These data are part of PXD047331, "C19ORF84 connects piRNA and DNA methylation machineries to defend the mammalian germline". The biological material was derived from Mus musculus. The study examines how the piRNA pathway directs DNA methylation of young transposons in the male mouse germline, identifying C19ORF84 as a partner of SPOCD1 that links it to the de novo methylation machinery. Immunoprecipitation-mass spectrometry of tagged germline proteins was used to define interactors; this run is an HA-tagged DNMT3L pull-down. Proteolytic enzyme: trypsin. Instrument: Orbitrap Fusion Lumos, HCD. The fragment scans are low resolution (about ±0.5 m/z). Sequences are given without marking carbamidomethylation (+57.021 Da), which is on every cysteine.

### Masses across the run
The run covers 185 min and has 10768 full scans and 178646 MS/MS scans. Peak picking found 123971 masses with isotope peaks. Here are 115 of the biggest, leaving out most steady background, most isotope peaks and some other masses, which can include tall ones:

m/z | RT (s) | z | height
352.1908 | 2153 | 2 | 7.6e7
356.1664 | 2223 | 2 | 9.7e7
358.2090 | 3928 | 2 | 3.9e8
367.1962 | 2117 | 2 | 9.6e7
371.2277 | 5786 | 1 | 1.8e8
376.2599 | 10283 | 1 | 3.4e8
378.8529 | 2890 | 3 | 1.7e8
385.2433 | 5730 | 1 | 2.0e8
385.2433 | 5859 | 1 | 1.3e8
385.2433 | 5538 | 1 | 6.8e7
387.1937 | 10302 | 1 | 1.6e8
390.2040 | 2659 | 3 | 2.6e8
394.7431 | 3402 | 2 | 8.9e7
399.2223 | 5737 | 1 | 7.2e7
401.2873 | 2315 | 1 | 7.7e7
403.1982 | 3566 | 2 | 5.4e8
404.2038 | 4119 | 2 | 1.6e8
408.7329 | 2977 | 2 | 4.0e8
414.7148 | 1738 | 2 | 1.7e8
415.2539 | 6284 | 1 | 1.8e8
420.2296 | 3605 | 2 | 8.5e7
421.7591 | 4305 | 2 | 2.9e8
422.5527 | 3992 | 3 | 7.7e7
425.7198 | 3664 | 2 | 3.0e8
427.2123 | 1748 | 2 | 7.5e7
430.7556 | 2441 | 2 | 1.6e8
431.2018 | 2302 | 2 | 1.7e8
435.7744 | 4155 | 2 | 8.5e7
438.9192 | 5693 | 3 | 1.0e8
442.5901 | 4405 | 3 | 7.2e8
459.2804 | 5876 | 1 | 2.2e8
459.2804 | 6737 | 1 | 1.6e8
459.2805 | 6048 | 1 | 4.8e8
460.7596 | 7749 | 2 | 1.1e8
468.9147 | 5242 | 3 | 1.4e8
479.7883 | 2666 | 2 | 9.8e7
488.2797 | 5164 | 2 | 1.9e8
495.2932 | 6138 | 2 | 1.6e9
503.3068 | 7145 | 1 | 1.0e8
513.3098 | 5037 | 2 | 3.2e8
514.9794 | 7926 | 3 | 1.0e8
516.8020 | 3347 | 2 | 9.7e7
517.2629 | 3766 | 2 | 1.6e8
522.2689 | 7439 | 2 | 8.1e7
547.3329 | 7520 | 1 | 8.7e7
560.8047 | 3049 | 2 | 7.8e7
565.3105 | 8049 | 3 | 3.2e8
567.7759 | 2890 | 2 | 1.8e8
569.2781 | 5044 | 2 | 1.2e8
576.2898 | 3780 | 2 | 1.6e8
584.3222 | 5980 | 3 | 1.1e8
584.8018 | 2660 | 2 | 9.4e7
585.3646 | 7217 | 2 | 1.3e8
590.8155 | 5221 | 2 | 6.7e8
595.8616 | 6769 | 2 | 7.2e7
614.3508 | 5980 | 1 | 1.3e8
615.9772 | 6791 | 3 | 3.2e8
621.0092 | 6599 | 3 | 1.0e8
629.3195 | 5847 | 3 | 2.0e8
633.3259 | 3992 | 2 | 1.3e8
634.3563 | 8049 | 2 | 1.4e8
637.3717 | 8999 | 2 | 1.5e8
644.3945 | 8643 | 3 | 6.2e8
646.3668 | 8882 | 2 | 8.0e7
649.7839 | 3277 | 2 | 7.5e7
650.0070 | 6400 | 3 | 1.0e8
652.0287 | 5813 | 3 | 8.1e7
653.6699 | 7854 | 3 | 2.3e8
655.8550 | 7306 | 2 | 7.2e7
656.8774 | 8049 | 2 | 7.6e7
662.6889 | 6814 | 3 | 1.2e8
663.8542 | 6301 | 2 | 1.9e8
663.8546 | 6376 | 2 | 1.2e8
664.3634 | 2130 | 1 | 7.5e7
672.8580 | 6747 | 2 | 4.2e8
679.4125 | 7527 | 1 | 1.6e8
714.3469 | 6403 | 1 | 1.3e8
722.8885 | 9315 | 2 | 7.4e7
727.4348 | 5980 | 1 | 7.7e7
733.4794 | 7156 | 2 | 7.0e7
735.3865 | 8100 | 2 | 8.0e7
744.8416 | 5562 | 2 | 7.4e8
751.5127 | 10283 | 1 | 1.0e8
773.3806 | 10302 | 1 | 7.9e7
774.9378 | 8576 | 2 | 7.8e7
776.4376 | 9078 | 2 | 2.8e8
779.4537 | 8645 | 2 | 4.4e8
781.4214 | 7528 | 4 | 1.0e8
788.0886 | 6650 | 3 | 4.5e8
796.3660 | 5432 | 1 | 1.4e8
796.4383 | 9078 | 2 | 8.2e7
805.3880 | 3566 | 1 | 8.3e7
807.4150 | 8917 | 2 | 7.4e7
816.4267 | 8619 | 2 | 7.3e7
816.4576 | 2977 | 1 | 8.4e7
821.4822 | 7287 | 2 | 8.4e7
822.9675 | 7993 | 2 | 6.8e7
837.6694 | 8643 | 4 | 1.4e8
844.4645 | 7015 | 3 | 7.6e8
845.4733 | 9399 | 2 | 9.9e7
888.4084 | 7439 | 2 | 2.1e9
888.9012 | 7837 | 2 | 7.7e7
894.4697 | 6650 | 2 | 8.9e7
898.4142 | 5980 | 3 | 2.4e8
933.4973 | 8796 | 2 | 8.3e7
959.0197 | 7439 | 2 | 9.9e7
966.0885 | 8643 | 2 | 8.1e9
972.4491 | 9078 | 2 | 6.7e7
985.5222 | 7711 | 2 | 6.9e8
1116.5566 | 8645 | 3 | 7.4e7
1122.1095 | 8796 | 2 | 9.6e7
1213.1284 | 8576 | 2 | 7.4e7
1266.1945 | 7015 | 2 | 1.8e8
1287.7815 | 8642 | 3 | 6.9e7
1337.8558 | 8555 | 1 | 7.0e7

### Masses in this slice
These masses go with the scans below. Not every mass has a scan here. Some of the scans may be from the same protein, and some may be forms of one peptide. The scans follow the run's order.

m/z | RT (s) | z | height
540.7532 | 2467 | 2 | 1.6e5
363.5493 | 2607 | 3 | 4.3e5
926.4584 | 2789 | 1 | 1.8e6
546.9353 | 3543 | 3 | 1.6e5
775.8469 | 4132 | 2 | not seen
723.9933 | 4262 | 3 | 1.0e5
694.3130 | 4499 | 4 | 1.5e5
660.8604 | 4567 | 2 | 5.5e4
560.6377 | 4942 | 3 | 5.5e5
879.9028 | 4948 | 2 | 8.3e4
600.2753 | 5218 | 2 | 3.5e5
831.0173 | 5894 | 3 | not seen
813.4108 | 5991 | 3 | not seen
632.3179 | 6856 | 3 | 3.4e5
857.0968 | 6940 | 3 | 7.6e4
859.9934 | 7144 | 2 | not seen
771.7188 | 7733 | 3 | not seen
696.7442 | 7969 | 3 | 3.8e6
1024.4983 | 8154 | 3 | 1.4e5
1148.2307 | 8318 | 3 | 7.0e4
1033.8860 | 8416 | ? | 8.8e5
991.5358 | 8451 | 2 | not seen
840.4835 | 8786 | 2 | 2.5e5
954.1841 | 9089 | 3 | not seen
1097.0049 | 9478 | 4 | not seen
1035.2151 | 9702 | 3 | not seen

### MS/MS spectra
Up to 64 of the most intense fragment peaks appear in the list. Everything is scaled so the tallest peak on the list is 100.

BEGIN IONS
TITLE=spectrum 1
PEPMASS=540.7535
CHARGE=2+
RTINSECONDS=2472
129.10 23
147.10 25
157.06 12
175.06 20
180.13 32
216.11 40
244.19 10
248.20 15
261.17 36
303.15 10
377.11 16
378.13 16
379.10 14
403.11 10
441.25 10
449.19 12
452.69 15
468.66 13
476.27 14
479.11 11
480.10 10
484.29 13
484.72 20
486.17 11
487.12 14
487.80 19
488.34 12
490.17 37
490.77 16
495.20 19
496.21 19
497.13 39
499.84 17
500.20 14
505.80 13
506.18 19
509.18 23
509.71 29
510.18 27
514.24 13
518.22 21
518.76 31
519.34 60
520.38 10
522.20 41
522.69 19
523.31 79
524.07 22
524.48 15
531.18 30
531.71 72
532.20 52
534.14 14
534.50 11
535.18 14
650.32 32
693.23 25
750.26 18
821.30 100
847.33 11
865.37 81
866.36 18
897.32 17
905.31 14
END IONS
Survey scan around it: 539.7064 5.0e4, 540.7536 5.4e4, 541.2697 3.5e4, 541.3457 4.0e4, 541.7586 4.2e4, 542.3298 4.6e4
Peptide matches:
- TNSQCLETK (prob. 99%)
Protein: Zinc finger and SCAN domain-containing protein 26 (Zscan26, Q5RJ54)
Identified fragments: {"y(1)-H2O": 129.10, "y(1)": 147.10, "b(2)": 216.11, "y(2)": 248.20, "b(3)": 303.15, "y(3)": 377.11, "y(4) or y(8)^2": 490.17, "p-H2O^2": 531.71, "y(5)": 650.32, "y(7)": 865.37, "y(7) iso1": 866.36}

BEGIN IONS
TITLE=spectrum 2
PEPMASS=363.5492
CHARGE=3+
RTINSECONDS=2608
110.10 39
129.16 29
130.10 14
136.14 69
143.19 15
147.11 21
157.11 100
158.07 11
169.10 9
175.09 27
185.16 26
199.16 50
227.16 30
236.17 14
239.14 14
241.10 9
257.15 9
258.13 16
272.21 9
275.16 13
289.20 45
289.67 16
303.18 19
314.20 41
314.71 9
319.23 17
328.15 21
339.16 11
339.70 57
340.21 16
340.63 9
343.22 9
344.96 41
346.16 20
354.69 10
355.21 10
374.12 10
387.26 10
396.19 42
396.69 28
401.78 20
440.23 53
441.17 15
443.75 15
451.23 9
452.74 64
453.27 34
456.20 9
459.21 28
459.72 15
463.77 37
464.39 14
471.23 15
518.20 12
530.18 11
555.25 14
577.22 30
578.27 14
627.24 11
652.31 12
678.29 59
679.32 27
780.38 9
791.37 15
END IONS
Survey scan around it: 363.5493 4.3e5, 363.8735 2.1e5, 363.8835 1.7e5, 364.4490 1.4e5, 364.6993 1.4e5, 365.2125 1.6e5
Peptide matches:
- ALLLTHHQR (prob. 99%)
Protein: Zinc finger and SCAN domain-containing protein 26 (Zscan26, Q5RJ54)
Identified fragments: {"immonium H": 110.10, "a(2) or y(1)-H2O": 157.11, "y(1)": 175.09, "b(2)": 185.16, "y(4)^2": 289.20, "y(2)": 303.18, "y(5)^2": 339.70, "y(6)^2": 396.19, "y(3)": 440.23, "y(3) iso1": 441.17, "y(7)^2": 452.74, "y(4)": 577.22, "y(4) iso1": 578.27, "y(5)": 678.29, "y(5) iso1": 679.32, "y(6)": 791.37}

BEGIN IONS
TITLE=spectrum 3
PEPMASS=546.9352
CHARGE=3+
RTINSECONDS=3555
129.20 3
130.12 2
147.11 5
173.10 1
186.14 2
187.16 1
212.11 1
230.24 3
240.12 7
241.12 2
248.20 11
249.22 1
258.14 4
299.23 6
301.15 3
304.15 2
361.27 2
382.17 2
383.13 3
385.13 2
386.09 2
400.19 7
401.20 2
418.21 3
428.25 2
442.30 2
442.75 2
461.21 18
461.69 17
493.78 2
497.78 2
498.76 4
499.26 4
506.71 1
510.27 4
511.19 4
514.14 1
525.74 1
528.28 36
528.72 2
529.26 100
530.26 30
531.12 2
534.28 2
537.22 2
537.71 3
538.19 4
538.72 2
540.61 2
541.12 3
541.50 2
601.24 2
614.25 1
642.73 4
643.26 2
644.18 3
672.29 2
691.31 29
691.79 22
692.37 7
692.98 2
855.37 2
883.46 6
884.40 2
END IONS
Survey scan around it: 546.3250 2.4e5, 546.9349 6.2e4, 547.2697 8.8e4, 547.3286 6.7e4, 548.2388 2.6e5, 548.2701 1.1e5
Peptide matches:
- EQPGCALPQKPEER (prob. 99%)
Protein: Zinc finger and SCAN domain-containing protein 26 (Zscan26, Q5RJ54)
Identified fragments: {"b(2)-H2O": 240.12, "b(2)": 258.14, "y(12)^3": 461.21, "y(8)^2": 498.76, "y(9)^2": 534.28, "y(11)^2": 642.73, "b(6)": 643.26, "y(12)^2": 691.31, "y(7)": 883.46, "y(7) iso1": 884.40}

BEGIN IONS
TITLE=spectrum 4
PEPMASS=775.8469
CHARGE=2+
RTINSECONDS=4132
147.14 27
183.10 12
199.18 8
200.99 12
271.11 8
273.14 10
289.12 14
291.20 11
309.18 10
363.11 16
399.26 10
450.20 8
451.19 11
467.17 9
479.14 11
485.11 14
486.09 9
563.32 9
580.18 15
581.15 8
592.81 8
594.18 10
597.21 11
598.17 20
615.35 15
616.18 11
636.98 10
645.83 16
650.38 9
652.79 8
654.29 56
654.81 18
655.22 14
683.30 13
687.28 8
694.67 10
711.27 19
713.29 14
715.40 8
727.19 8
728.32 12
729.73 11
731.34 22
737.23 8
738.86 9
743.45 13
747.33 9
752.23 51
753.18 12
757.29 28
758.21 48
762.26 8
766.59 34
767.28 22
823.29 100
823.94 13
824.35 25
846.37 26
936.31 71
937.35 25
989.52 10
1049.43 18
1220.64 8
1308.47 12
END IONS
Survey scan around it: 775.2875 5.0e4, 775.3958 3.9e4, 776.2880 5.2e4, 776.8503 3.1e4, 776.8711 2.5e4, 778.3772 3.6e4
Peptide matches:
- SENGNLIAGTDSCGR (prob. 99%)
Protein: Zinc finger and SCAN domain-containing protein 26 (Zscan26, Q5RJ54)
Identified fragments: {"b(2)-H2O": 199.18, "y(4)": 479.14, "b(5)-NH3": 485.11, "y(5)": 594.18, "b(6)-H2O": 597.21, "b(6)-NH3": 598.17, "b(6)": 615.35, "b(7)-NH3": 711.27, "b(7)": 728.32, "y(7)": 752.23, "y(7) iso1": 753.18, "p-H2O^2": 766.59, "y(8)": 823.29, "y(9)": 936.31, "y(9) iso1": 937.35, "y(10)": 1049.43, "y(12)": 1220.64}

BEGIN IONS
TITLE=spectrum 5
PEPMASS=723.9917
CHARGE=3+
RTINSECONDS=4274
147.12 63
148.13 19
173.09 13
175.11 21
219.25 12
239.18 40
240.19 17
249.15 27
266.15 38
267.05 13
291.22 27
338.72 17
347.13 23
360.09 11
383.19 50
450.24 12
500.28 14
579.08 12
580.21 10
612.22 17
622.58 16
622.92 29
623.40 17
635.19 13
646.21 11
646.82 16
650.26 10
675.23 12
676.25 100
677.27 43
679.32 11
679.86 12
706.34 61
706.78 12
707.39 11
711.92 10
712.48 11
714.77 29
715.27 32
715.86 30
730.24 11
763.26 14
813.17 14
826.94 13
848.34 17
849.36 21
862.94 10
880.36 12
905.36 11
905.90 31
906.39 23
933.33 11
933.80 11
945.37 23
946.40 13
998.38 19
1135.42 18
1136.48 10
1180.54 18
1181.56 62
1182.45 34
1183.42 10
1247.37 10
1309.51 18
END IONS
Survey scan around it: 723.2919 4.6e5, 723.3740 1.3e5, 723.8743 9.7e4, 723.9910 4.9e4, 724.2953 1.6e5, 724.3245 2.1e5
Peptide matches:
- SSGQSAQLLSHEPGDPPCM(ox)R (prob. 99%)
Protein: Nuclear pore complex protein Nup93 (Nup93, Q8BJ71)
Identified fragments: {"a(2)": 147.12, "y(1) or b(2)": 175.11, "y(5)^2": 338.72, "b(4)": 360.09, "b(6)-H2O": 500.28, "y(4)": 579.08, "b(7)": 646.21, "y(11)^2": 650.26, "y(5)": 676.25, "y(5) iso1": 677.27, "y(12)^2": 706.34, "y(13)^2": 763.26, "y(14)^2": 826.94, "y(7)": 848.34, "y(16)^2": 905.90, "y(8)": 945.37, "y(8) iso1": 946.40, "b(19)^2 or y(18)^2": 998.38}

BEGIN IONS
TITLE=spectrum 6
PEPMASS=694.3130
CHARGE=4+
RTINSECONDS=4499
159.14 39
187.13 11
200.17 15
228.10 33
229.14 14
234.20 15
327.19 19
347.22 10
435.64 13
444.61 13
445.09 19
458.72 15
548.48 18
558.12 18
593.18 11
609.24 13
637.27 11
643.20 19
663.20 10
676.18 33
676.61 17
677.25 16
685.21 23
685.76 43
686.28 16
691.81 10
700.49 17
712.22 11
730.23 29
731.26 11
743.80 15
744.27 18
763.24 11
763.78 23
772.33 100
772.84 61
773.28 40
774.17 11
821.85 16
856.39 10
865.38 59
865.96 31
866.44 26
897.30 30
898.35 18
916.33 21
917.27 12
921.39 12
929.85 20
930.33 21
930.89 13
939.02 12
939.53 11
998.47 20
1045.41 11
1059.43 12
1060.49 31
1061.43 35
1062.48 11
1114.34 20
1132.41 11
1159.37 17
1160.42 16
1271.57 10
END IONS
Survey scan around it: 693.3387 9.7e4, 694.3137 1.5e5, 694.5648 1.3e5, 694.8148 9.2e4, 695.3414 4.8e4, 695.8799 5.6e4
Peptide matches:
- AHTGEM(ox)SWESVGSQSSVAADHQEISK (prob. 99%)
Protein: Zinc finger and SCAN domain-containing protein 26 (Zscan26, Q5RJ54)
Identified fragments: {"immonium W": 159.14, "y(2)": 234.20, "y(3)": 347.22, "b(8)^2": 458.72, "y(16)^3": 548.48, "b(6)": 643.20, "y(13)^2": 700.49, "b(7)-H2O": 712.22, "b(7)": 730.23, "b(7) iso1": 731.26, "y(15)^2": 772.33, "y(16)^2": 821.85, "y(7)": 856.39, "y(17)^2": 865.38, "b(8)": 916.33, "b(8) iso1": 917.27, "y(18)^2": 930.33, "y(9)": 998.47, "b(9)": 1045.41, "b(10)-H2O": 1114.34, "b(10)": 1132.41, "y(12)": 1271.57}

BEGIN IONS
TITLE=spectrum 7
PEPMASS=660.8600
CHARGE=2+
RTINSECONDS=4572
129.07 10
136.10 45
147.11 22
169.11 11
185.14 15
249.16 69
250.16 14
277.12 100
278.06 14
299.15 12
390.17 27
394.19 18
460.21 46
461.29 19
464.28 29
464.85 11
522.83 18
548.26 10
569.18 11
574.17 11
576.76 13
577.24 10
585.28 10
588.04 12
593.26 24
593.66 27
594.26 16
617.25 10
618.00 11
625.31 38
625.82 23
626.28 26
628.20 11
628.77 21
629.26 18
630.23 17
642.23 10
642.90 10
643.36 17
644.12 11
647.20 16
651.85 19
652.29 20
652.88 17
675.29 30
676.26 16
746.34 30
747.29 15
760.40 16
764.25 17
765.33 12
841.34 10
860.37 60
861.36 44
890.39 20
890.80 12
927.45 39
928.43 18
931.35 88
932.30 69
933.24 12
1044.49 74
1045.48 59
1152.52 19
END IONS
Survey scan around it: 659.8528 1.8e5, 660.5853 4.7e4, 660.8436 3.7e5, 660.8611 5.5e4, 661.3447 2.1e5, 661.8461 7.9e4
Peptide matches:
- APGPAPASSPEVLK (prob. 90%)
Protein: SPOC domain-containing protein 1 (Spocd1, B1ASB6)
Identified fragments: {"y(1)-H2O": 129.07, "y(1)": 147.11, "b(2)": 169.11, "b(5)": 394.19, "y(9)^2": 464.28, "y(11)^2": 548.26, "y(5)": 585.28, "y(13)^2": 625.31, "p-H2O^2": 651.85, "y(9)": 927.45, "y(9) iso1": 928.43, "y(12)": 1152.52}

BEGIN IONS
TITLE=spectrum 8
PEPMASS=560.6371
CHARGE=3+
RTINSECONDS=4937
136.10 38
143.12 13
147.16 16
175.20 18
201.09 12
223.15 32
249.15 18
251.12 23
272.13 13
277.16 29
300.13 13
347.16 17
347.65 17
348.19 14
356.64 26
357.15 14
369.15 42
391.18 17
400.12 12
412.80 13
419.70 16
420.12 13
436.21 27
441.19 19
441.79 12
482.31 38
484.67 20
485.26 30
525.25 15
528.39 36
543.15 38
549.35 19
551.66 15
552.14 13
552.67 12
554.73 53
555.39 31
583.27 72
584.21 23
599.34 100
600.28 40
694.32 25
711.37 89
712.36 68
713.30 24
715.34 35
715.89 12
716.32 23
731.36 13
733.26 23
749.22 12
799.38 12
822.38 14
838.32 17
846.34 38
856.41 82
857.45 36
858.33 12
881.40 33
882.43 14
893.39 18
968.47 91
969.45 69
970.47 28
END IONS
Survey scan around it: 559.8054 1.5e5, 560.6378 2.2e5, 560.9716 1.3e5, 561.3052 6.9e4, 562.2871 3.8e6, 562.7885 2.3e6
Peptide matches:
- HIANYISGIQTIGHR (prob. 99%)
Protein: Splicing factor 3B subunit 3 (Sf3b3, Q921M3)
Identified fragments: {"immonium Y": 136.10, "y(1)": 175.20, "a(2)": 223.15, "b(2)": 251.12, "b(5)^2": 300.13, "b(6)^2 or y(6)^2": 356.64, "y(3)": 369.15, "b(7)-H2O^2": 391.18, "b(7)^2": 400.12, "y(7)^2": 412.80, "b(8)-H2O^2": 419.70, "b(4)": 436.21, "y(8)^2": 441.19, "y(4)": 482.31, "y(9)^2": 484.67, "b(10)^2": 549.35, "p-H2O^3": 554.73, "y(5)": 583.27, "y(5) iso1": 584.21, "b(5)": 599.34, "b(5) iso1": 600.28, "b(6)-H2O or y(6)-NH3": 694.32, "y(6)": 711.37, "y(13)^2": 715.34, "b(7)": 799.38, "b(8)": 856.41, "b(8) iso1": 857.45, "y(8)": 881.40, "y(8) iso1": 882.43, "y(9)": 968.47}

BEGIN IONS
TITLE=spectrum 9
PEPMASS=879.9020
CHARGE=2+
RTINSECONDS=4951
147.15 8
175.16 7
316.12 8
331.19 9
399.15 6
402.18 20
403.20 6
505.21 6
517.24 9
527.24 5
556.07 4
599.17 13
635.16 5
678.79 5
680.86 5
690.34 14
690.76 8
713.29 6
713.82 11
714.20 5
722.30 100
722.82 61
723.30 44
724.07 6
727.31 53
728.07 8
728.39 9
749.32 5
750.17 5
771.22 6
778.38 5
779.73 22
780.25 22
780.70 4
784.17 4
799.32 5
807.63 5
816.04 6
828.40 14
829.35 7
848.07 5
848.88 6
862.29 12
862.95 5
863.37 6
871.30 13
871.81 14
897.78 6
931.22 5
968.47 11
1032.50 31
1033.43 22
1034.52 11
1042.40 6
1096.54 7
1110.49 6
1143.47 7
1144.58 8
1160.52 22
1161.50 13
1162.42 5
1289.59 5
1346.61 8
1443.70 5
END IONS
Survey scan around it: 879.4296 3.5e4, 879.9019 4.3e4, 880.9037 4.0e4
Peptide matches:
- AEDPGEQGM(ox)TPLDAGVR (prob. 99%)
Protein: SPOC domain-containing protein 1 (Spocd1, B1ASB6)
Identified fragments: {"y(1)": 175.16, "b(3)": 316.12, "y(3)": 331.19, "y(4)": 402.18, "y(4) iso1": 403.20, "y(5)": 517.24, "b(6)": 599.17, "y(14)-H2O^2": 713.29, "y(14)^2": 722.30, "y(7) or b(7)": 727.31, "y(15)^2": 779.73, "b(8)": 784.17, "y(8)": 828.40, "y(8) iso1": 829.35, "p-NH3^2": 871.81, "b(9)": 931.22, "y(10)": 1032.50, "y(10) iso1": 1033.43, "y(11)-NH3": 1143.47, "y(11)": 1160.52, "y(11) iso1": 1161.50, "y(12)": 1289.59, "y(13)": 1346.61, "y(14)": 1443.70}

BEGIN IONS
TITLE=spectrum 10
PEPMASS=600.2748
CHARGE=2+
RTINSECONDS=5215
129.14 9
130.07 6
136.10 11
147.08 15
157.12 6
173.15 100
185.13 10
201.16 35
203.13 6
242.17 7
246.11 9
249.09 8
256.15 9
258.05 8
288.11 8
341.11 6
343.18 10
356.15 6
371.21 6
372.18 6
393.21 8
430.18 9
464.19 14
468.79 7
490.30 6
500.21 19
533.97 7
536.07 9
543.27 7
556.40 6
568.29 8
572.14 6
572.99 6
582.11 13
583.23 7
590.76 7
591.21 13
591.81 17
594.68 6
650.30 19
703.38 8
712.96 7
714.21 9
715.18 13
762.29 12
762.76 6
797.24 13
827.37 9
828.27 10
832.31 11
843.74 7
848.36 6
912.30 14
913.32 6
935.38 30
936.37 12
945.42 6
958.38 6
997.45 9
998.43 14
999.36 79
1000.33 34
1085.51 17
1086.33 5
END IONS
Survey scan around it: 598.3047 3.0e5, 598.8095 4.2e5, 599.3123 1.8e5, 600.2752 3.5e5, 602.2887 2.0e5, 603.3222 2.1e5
Peptide matches:
- SISDM(ox)WAM(ox)VK (prob. 99%)
Protein: Nuclear pore complex protein Nup93 (Nup93, Q8BJ71)
Identified fragments: {"y(1)-H2O": 129.14, "y(1)": 147.08, "a(2)": 173.15, "b(2)": 201.16, "y(2)": 246.11, "b(3)": 288.11, "y(3)": 393.21, "y(4)": 464.19, "y(8)^2": 500.21, "p-H2O^2": 591.21, "y(5)": 650.30, "y(6)": 797.24, "y(7)": 912.30, "y(7) iso1": 913.32, "y(8)": 999.36, "y(8) iso1": 1000.33}

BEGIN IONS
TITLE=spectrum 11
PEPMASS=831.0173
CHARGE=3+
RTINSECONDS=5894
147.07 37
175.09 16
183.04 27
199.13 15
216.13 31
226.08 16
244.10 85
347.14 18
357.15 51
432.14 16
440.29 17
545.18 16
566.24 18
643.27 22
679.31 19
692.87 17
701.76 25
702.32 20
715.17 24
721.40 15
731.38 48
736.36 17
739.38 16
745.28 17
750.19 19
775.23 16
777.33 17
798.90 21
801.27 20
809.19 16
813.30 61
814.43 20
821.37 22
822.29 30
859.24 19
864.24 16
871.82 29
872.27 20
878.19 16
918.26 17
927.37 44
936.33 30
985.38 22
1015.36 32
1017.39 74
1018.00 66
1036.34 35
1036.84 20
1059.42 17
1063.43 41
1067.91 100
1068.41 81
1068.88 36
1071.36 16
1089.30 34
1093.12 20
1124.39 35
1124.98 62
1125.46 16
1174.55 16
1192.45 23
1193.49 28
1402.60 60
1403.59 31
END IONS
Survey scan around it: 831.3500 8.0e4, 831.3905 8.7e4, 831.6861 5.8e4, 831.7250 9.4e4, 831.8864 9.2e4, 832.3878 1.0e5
Peptide matches:
- M(ox)ESSCTM(ox)TEPIEAQCEDLSLK (prob. 90%)
Protein: Zinc finger and SCAN domain-containing protein 26 (Zscan26, Q5RJ54)
Identified fragments: {"y(1)": 147.07, "y(3)": 347.14, "y(12)-H2O^2": 692.87, "y(12)^2": 701.76, "b(12)^2": 715.17, "b(13)^2": 750.19, "b(7)": 859.24, "y(7)": 864.24, "y(9)": 1063.43, "b(9)-H2O": 1071.36, "b(9)": 1089.30, "y(10)": 1192.45, "y(12)": 1402.60, "y(12) iso1": 1403.59}

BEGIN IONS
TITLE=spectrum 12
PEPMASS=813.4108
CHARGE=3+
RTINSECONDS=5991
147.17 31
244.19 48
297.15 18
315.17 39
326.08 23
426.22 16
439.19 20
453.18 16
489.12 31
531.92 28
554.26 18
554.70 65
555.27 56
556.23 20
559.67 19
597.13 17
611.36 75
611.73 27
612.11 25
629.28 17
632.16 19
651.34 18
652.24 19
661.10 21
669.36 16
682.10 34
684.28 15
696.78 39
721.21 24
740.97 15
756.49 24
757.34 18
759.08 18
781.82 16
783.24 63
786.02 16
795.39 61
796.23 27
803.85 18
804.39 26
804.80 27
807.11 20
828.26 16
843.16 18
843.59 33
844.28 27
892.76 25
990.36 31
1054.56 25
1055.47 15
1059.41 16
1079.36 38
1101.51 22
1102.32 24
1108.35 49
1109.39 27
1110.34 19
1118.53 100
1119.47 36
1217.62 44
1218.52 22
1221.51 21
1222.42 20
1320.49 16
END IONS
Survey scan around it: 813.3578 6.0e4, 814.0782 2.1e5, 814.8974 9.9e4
Peptide matches:
- VAHCDVTPNNLVQM(ox)SSIQLAPK (prob. 99%)
Protein: SPOC domain-containing protein 1 (Spocd1, B1ASB6)
Identified fragments: {"y(1)": 147.17, "y(2)": 244.19, "y(3)-H2O": 297.15, "y(3)": 315.17, "b(10)^2": 554.70, "b(11)^2": 611.36, "y(6)-H2O": 651.34, "b(12)^2": 661.10, "y(6)": 669.36, "b(6)": 682.10, "y(7)": 756.49, "b(7)": 783.24, "y(15)^2": 828.26, "y(8)": 843.59, "y(9)": 990.36, "y(10)-NH3": 1101.51, "b(10)": 1108.35, "b(10) iso1": 1109.39, "y(10)": 1118.53, "y(10) iso1": 1119.47, "y(11)": 1217.62, "y(11) iso1": 1218.52, "b(11)": 1221.51, "b(11) iso1": 1222.42, "b(12)": 1320.49}

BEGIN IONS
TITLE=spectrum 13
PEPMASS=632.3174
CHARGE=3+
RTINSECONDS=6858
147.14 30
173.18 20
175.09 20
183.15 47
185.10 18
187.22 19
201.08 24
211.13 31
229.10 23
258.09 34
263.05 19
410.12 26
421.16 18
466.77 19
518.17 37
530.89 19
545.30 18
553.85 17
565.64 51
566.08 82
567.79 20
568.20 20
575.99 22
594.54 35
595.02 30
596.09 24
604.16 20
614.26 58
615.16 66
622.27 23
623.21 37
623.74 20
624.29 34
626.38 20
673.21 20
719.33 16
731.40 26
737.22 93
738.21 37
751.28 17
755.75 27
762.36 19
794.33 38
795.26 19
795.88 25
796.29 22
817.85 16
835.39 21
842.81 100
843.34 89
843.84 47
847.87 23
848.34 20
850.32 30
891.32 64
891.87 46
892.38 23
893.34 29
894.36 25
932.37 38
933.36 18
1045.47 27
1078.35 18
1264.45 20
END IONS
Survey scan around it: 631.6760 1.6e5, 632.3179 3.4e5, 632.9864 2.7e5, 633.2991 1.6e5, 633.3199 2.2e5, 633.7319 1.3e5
Peptide matches:
- LPPSHVWDLLDSM(ox)GPSK (prob. 99%)
Protein: SPOC domain-containing protein 1 (Spocd1, B1ASB6)
Identified fragments: {"y(1)": 147.14, "a(2)": 183.15, "b(2)": 211.13, "b(8)^2": 466.77, "y(5)-NH3": 518.17, "y(16)^3": 594.54, "y(6)-H2O": 604.16, "y(6)": 622.27, "y(11)-H2O^2": 623.74, "p-H2O^3": 626.38, "y(12)-H2O^2": 673.21, "y(7)-H2O": 719.33, "y(7)": 737.22, "y(7) iso1": 738.21, "y(13)^2": 751.28, "y(14)^2": 794.33, "y(15)^2": 842.81, "y(8)": 850.32, "y(16)^2": 891.32, "b(8)": 932.37, "b(8) iso1": 933.36, "b(9)": 1045.47, "y(10)": 1078.35, "y(11)": 1264.45}

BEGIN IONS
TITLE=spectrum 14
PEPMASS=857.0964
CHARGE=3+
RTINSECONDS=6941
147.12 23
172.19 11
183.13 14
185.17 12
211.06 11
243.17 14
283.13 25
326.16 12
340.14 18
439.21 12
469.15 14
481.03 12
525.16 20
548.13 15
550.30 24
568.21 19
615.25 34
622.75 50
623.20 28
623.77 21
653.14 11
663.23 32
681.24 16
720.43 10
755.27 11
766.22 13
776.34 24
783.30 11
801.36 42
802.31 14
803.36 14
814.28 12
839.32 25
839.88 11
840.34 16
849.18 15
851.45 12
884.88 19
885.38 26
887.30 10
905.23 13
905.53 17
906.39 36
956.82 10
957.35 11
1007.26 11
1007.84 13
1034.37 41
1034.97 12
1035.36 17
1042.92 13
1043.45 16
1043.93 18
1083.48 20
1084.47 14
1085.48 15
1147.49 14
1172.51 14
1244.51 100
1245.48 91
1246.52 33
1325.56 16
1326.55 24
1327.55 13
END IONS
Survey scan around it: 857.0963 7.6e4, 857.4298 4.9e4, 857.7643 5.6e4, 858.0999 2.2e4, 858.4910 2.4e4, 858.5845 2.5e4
Peptide matches:
- LVGAASSSQPGQIEPLEELDTNSAR (prob. 90%)
Protein: SPOC domain-containing protein 1 (Spocd1, B1ASB6)
Identified fragments: {"a(2)": 185.17, "y(5)": 548.13, "b(7)-H2O": 568.21, "y(11)^2": 622.75, "y(6)": 663.23, "y(7)": 776.34, "b(9)-H2O": 783.30, "b(9)": 801.36, "b(9) iso1": 802.31, "y(16)^2": 885.38, "y(8)": 905.23, "y(9)": 1034.37, "b(12)": 1083.48, "b(12) iso1": 1084.47, "y(10)": 1147.49, "y(11)": 1244.51, "y(11) iso1": 1245.48, "b(14)": 1325.56}

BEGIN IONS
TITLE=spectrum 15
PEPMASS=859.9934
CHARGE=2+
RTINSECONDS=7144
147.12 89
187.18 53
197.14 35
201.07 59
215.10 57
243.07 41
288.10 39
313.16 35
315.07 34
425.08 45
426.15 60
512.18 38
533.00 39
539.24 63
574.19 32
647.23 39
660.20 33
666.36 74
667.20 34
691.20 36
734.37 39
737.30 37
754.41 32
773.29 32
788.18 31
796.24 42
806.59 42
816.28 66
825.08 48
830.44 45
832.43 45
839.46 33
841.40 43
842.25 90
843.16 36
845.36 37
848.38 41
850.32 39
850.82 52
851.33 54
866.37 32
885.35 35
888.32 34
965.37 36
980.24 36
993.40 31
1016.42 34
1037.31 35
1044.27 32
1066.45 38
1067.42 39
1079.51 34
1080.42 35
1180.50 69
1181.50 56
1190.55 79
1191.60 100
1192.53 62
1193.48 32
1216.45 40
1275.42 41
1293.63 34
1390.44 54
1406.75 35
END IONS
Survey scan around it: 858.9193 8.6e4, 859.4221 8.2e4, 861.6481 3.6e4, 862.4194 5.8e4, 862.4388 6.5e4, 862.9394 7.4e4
Peptide matches:
- AAAVLINSIEAPSPPLR (prob. 99%)
Protein: Separin (Espl1, P60330)
Identified fragments: {"y(2)": 288.10, "b(4)": 313.16, "b(5)": 426.15, "b(6)": 539.24, "y(12)^2": 647.23, "y(6)": 666.36, "y(6) iso1": 667.20, "y(7)": 737.30, "p-H2O^2": 851.33, "y(8)": 866.37, "y(10)": 1066.45, "y(11)": 1180.50, "y(11) iso1": 1181.50, "y(12)": 1293.63, "y(13)": 1406.75}

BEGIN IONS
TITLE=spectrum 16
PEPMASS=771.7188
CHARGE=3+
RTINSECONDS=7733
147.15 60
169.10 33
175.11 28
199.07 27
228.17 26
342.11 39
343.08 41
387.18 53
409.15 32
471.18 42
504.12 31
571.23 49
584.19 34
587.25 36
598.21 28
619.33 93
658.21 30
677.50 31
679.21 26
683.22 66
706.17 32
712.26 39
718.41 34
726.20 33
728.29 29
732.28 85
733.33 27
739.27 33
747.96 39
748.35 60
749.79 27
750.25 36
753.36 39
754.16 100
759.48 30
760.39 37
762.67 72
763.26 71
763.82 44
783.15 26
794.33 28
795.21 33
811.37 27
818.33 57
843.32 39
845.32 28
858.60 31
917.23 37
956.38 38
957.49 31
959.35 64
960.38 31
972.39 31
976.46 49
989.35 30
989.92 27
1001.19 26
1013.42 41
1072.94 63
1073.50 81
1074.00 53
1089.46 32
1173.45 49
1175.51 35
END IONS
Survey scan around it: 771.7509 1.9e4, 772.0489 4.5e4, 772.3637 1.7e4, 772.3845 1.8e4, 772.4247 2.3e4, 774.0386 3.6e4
Peptide matches:
- ILTSQDVQALACGLCPAQPDR (prob. 90%)
Protein: Separin (Espl1, P60330)
Identified fragments: {"y(1)": 175.11, "a(2)": 199.07, "y(3)": 387.18, "b(11)^2": 571.23, "y(10)^2": 587.25, "b(6)": 658.21, "y(12)^2 or b(13)^2": 679.21, "y(6)": 683.22, "y(7)": 843.32, "y(8)": 956.38, "y(9)": 1013.42, "y(10)": 1173.45}

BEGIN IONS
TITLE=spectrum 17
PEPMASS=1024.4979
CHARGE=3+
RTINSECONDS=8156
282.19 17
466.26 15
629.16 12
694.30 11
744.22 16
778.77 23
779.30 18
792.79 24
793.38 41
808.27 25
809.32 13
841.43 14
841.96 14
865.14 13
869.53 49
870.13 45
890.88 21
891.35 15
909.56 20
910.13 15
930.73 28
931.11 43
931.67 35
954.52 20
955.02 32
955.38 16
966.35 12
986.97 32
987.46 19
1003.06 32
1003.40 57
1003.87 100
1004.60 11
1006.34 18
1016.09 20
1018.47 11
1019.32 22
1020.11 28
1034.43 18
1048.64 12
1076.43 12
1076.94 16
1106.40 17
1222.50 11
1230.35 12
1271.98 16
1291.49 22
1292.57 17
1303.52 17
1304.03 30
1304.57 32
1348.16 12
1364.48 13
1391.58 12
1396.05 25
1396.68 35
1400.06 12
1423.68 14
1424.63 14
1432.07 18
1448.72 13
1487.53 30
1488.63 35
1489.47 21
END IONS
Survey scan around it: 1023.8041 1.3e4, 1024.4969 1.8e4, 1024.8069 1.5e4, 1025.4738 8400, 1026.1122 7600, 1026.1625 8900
Peptide matches:
- LPAPSPGLQDGEVEGHPVWALIYYCM(ox)R (prob. 99%)
Protein: Nuclear pore complex protein Nup93 (Nup93, Q8BJ71)
Identified fragments: {"b(3)": 282.19, "b(5)": 466.26, "b(16)^2": 793.38, "y(5)": 808.27, "y(5) iso1": 809.32, "y(13)^2 or b(17)^2": 841.43, "y(22)^3": 869.53, "b(18)^2": 890.88, "y(24)^3": 931.11, "y(25)^3": 954.52, "y(26)^3": 986.97, "p-H2O^3": 1018.47, "y(16)^2": 1020.11, "y(7)": 1034.43, "y(17)^2": 1048.64, "b(21)^2": 1076.43, "y(18)^2": 1106.40, "y(9)": 1291.49, "y(9) iso1": 1292.57, "y(22)^2": 1304.03, "y(24)^2": 1396.05, "y(11)": 1487.53}

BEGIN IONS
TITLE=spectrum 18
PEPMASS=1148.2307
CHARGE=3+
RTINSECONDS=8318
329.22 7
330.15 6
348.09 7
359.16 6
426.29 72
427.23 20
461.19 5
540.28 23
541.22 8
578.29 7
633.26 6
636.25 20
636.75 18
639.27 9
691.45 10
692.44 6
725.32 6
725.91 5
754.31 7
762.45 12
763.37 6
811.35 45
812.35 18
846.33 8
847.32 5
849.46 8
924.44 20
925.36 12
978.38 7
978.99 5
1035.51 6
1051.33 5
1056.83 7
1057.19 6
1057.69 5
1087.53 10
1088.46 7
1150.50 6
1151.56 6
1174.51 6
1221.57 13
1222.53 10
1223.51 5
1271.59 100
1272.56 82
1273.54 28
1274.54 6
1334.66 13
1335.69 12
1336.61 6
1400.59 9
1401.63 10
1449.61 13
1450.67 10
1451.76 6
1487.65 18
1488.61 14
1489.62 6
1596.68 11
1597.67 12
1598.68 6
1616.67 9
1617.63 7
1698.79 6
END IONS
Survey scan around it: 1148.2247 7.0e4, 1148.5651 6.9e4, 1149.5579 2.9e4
Peptide matches:
- ILHTLLASGEDALDFTQESEPSYIGDVNPPGR via the M+1 peak (prob. 85%)
- other (prob. 15%)
Protein: Nuclear pore complex protein Nup93 (Nup93, Q8BJ71)
Identified fragments: {"y(3)": 329.22, "y(4)": 426.29, "y(4) iso1": 427.23, "y(5)": 540.28, "y(5) iso1": 541.22, "b(5)": 578.29, "y(12)^2": 636.25, "y(6)": 639.27, "b(6)": 691.45, "b(14)^2": 725.32, "y(7)": 754.31, "b(7)": 762.45, "b(7) iso1": 763.37, "y(8)": 811.35, "y(8) iso1": 812.35, "y(9)": 924.44, "y(9) iso1": 925.36, "b(10)": 1035.51, "y(10)": 1087.53, "y(10) iso1": 1088.46, "b(11)": 1150.50, "b(11) iso1": 1151.56, "y(11)": 1174.51, "b(12)": 1221.57, "b(12) iso1": 1222.53, "y(12)": 1271.59, "y(12) iso1": 1272.56, "b(13)": 1334.66, "b(13) iso1": 1335.69, "y(13)": 1400.59, "b(14)": 1449.61, "b(14) iso1": 1450.67, "y(14)": 1487.65, "y(14) iso1": 1488.61, "b(15) or b(30)-H2O^2": 1596.68, "y(15)": 1616.67, "y(15) iso1": 1617.63}

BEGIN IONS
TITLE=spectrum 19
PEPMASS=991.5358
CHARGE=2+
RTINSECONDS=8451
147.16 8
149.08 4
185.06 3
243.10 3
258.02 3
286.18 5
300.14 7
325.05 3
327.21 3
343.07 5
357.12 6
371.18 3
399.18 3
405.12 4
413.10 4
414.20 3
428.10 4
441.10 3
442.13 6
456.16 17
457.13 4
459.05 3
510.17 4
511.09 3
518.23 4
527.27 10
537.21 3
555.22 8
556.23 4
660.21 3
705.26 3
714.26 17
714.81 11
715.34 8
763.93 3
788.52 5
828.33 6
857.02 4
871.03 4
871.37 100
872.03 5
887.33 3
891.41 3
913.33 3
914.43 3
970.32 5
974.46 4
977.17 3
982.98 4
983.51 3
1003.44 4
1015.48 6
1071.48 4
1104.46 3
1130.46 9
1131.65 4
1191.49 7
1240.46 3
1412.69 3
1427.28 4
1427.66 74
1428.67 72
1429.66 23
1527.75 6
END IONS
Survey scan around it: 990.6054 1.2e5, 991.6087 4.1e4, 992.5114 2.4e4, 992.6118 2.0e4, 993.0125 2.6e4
Peptide matches:
- GVIGEVPSLDQVQAALTER (prob. 99%)
Protein: Separin (Espl1, P60330)
Identified fragments: {"b(4)": 327.21, "y(3)": 405.12, "a(5)": 428.10, "b(5)": 456.16, "b(5) iso1": 457.13, "y(4)": 518.23, "a(6)": 527.27, "b(6)-H2O": 537.21, "b(6)": 555.22, "y(6)": 660.21, "y(13)^2": 714.26, "y(14)^2": 763.93, "y(15)^2": 828.33, "y(16)^2": 857.02, "y(8)": 887.33, "y(9)": 1015.48, "y(10)": 1130.46, "y(10) iso1": 1131.65, "y(13)": 1427.66, "y(13) iso1": 1428.67}

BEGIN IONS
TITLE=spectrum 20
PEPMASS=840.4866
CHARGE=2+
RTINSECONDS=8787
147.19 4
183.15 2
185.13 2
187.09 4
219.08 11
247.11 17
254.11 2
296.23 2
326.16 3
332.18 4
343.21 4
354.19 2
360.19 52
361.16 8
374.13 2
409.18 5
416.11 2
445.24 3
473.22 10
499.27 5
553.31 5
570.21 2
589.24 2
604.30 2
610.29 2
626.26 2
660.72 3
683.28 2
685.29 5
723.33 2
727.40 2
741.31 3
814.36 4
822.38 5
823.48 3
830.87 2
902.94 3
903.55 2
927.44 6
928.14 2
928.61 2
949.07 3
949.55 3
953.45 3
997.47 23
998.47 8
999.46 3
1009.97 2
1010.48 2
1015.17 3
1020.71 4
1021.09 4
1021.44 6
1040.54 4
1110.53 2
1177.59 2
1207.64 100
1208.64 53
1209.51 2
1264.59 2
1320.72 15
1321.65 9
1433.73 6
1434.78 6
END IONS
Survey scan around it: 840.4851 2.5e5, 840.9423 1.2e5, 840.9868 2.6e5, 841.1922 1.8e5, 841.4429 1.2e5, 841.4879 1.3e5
Peptide matches:
- M(ox)VLLPLPAFEPLPAR (prob. 90%)
Protein: SPOC domain-containing protein 1 (Spocd1, B1ASB6)
Identified fragments: {"a(2)": 219.08, "b(2)": 247.11, "y(3)-NH3": 326.16, "a(3)": 332.18, "y(3)": 343.21, "b(3)": 360.19, "b(3) iso1": 361.16, "a(4)": 445.24, "b(4)": 473.22, "y(9)^2": 499.27, "y(5)": 553.31, "b(5)": 570.21, "y(11)^2": 604.30, "b(6)": 683.28, "y(9)": 997.47, "y(11)": 1207.64, "y(11) iso1": 1208.64, "y(12)": 1320.72, "y(12) iso1": 1321.65, "y(13)": 1433.73, "b(13)": 1434.78}

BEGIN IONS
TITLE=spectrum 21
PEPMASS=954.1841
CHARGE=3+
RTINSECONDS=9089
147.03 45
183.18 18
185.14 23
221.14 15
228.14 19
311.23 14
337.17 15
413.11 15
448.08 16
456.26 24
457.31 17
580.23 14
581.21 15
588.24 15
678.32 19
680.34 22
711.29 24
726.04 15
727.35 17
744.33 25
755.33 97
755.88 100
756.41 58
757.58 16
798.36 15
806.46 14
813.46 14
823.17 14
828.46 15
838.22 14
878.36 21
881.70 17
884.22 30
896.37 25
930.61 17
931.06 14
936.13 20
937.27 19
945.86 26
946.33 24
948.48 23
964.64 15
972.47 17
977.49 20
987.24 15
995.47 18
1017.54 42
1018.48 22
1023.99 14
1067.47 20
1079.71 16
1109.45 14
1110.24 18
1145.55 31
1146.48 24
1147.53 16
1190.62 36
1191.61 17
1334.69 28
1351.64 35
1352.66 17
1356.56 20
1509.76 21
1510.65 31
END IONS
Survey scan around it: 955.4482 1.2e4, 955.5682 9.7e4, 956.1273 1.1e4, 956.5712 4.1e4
Peptide matches:
- GPALELVDTVLNEPGPIQSSVNSSPVLK (prob. 90%)
Protein: Separin (Espl1, P60330)
Identified fragments: {"y(1)": 147.03, "y(4)": 456.26, "b(6)": 581.21, "y(13)^2": 678.32, "b(7)": 680.34, "y(7)-NH3": 727.35, "y(7)": 744.33, "y(15)^2": 755.88, "b(9)-H2O": 878.36, "b(9)": 896.37, "y(9)": 930.61, "p-H2O^3": 948.48, "b(10)-H2O": 977.49, "b(10)": 995.47, "y(10)": 1017.54, "y(10) iso1": 1018.48, "y(11)": 1145.55, "y(11) iso1": 1146.48, "b(13)-NH3": 1334.69, "b(13)": 1351.64, "b(13) iso1": 1352.66, "y(15)": 1509.76}

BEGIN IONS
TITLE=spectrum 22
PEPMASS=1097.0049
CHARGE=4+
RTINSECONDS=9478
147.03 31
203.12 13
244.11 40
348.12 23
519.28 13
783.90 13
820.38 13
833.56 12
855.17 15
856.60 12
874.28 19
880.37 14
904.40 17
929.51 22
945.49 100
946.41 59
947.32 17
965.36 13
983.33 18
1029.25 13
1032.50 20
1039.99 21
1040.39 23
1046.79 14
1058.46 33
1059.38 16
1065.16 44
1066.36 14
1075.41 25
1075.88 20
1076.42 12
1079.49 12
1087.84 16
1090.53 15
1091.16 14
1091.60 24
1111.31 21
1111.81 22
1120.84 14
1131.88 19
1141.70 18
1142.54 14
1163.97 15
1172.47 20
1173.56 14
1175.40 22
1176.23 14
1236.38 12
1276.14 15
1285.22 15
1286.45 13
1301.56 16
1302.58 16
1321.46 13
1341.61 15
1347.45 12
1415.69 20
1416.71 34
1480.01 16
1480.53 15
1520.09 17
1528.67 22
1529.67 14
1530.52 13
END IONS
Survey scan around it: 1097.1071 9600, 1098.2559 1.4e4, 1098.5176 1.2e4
Peptide matches: no peptide assigned

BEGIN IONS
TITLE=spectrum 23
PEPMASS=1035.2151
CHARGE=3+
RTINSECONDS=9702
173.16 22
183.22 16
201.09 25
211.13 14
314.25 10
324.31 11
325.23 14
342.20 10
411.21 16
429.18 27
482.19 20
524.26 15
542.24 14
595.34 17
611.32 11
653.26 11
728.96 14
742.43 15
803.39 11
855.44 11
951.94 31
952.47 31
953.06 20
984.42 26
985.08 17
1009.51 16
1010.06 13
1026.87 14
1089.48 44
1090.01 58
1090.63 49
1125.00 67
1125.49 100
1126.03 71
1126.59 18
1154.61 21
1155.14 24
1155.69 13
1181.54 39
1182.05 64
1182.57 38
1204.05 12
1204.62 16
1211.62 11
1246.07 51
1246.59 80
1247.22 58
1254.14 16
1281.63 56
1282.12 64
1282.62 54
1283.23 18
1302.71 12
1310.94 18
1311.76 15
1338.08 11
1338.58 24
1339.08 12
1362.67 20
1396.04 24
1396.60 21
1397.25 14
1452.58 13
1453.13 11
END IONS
Peptide matches:
- SILDLAELACDGYLLSTPQRPPLYLER (prob. 90%)
Protein: Separin (Espl1, P60330)
Identified fragments: {"a(2)": 173.16, "b(2)-H2O": 183.22, "b(2)": 201.09, "b(3)": 314.25, "b(4)-H2O": 411.21, "b(4)": 429.18, "b(5)-H2O or y(13)^3": 524.26, "b(5)": 542.24, "b(6)-H2O": 595.34, "y(12)^2": 728.96, "b(7)": 742.43, "b(8)": 855.44, "y(16)^2": 951.94, "y(17)^2": 1009.51, "y(18)^2": 1090.01, "y(19)^2": 1125.49, "y(9)-NH3": 1154.61, "y(20)^2": 1182.05, "y(21)^2": 1246.59, "y(22)^2": 1282.12, "y(23)^2": 1338.58, "y(24)^2": 1396.04, "y(25)^2": 1452.58}

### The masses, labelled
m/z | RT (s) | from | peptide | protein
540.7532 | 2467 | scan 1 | TNSQCLETK | Zscan26
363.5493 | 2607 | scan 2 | ALLLTHHQR | Zscan26
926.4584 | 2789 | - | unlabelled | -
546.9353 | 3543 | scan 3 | EQPGCALPQKPEER | Zscan26
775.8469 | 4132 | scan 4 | SENGNLIAGTDSCGR | Zscan26
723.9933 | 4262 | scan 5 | SSGQSAQLLSHEPGDPPCM(ox)R | Nup93
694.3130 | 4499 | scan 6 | AHTGEM(ox)SWESVGSQSSVAADHQEISK | Zscan26
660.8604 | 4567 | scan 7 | APGPAPASSPEVLK | Spocd1
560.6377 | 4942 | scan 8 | HIANYISGIQTIGHR | Sf3b3
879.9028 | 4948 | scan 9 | AEDPGEQGM(ox)TPLDAGVR | Spocd1
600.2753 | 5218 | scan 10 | SISDM(ox)WAM(ox)VK | Nup93
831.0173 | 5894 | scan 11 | M(ox)ESSCTM(ox)TEPIEAQCEDLSLK | Zscan26
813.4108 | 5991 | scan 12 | VAHCDVTPNNLVQM(ox)SSIQLAPK | Spocd1
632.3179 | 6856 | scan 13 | LPPSHVWDLLDSM(ox)GPSK | Spocd1
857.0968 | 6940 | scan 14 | LVGAASSSQPGQIEPLEELDTNSAR | Spocd1
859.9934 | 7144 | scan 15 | AAAVLINSIEAPSPPLR | Espl1
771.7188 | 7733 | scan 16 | ILTSQDVQALACGLCPAQPDR | Espl1
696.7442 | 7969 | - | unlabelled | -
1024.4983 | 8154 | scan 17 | LPAPSPGLQDGEVEGHPVWALIYYCM(ox)R | Nup93
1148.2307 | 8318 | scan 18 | ILHTLLASGEDALDFTQESEPSYIGDVNPPGR via the M+1 peak | Nup93
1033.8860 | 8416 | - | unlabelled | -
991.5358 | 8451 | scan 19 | GVIGEVPSLDQVQAALTER | Espl1
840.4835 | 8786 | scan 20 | M(ox)VLLPLPAFEPLPAR | Spocd1
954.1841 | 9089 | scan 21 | GPALELVDTVLNEPGPIQSSVNSSPVLK | Espl1
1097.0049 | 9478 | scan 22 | unlabelled | -
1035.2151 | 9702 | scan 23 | SILDLAELACDGYLLSTPQRPPLYLER | Espl1

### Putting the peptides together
- Scans 1, 2, 3, 4, 6 and 11: 6 peptides of Zinc finger and SCAN domain-containing protein 26 (Zscan26, Q5RJ54). These scans cover residues 154-167, 173-208, 218-226, 241-266 and 366-374 of its 466 residues.
- Scans 5, 10, 17 and 18: 4 peptides of Nuclear pore complex protein Nup93 (Nup93, Q8BJ71). These scans cover residues 144-175, 219-228, 301-327 and 505-524 of its 819 residues.
- Scans 7, 9, 12, 13, 14 and 20: 6 peptides of SPOC domain-containing protein 1 (Spocd1, B1ASB6). These scans cover residues 341-365, 395-411, 484-505, 646-659, 728-744 and 787-801 of its 1015 residues.
- Scans 15, 16, 19, 21 and 23: 5 peptides of Separin (Espl1, P60330). These scans cover residues 73-99, 318-334, 1098-1125, 1844-1864 and 1973-1991 of its 2118 residues.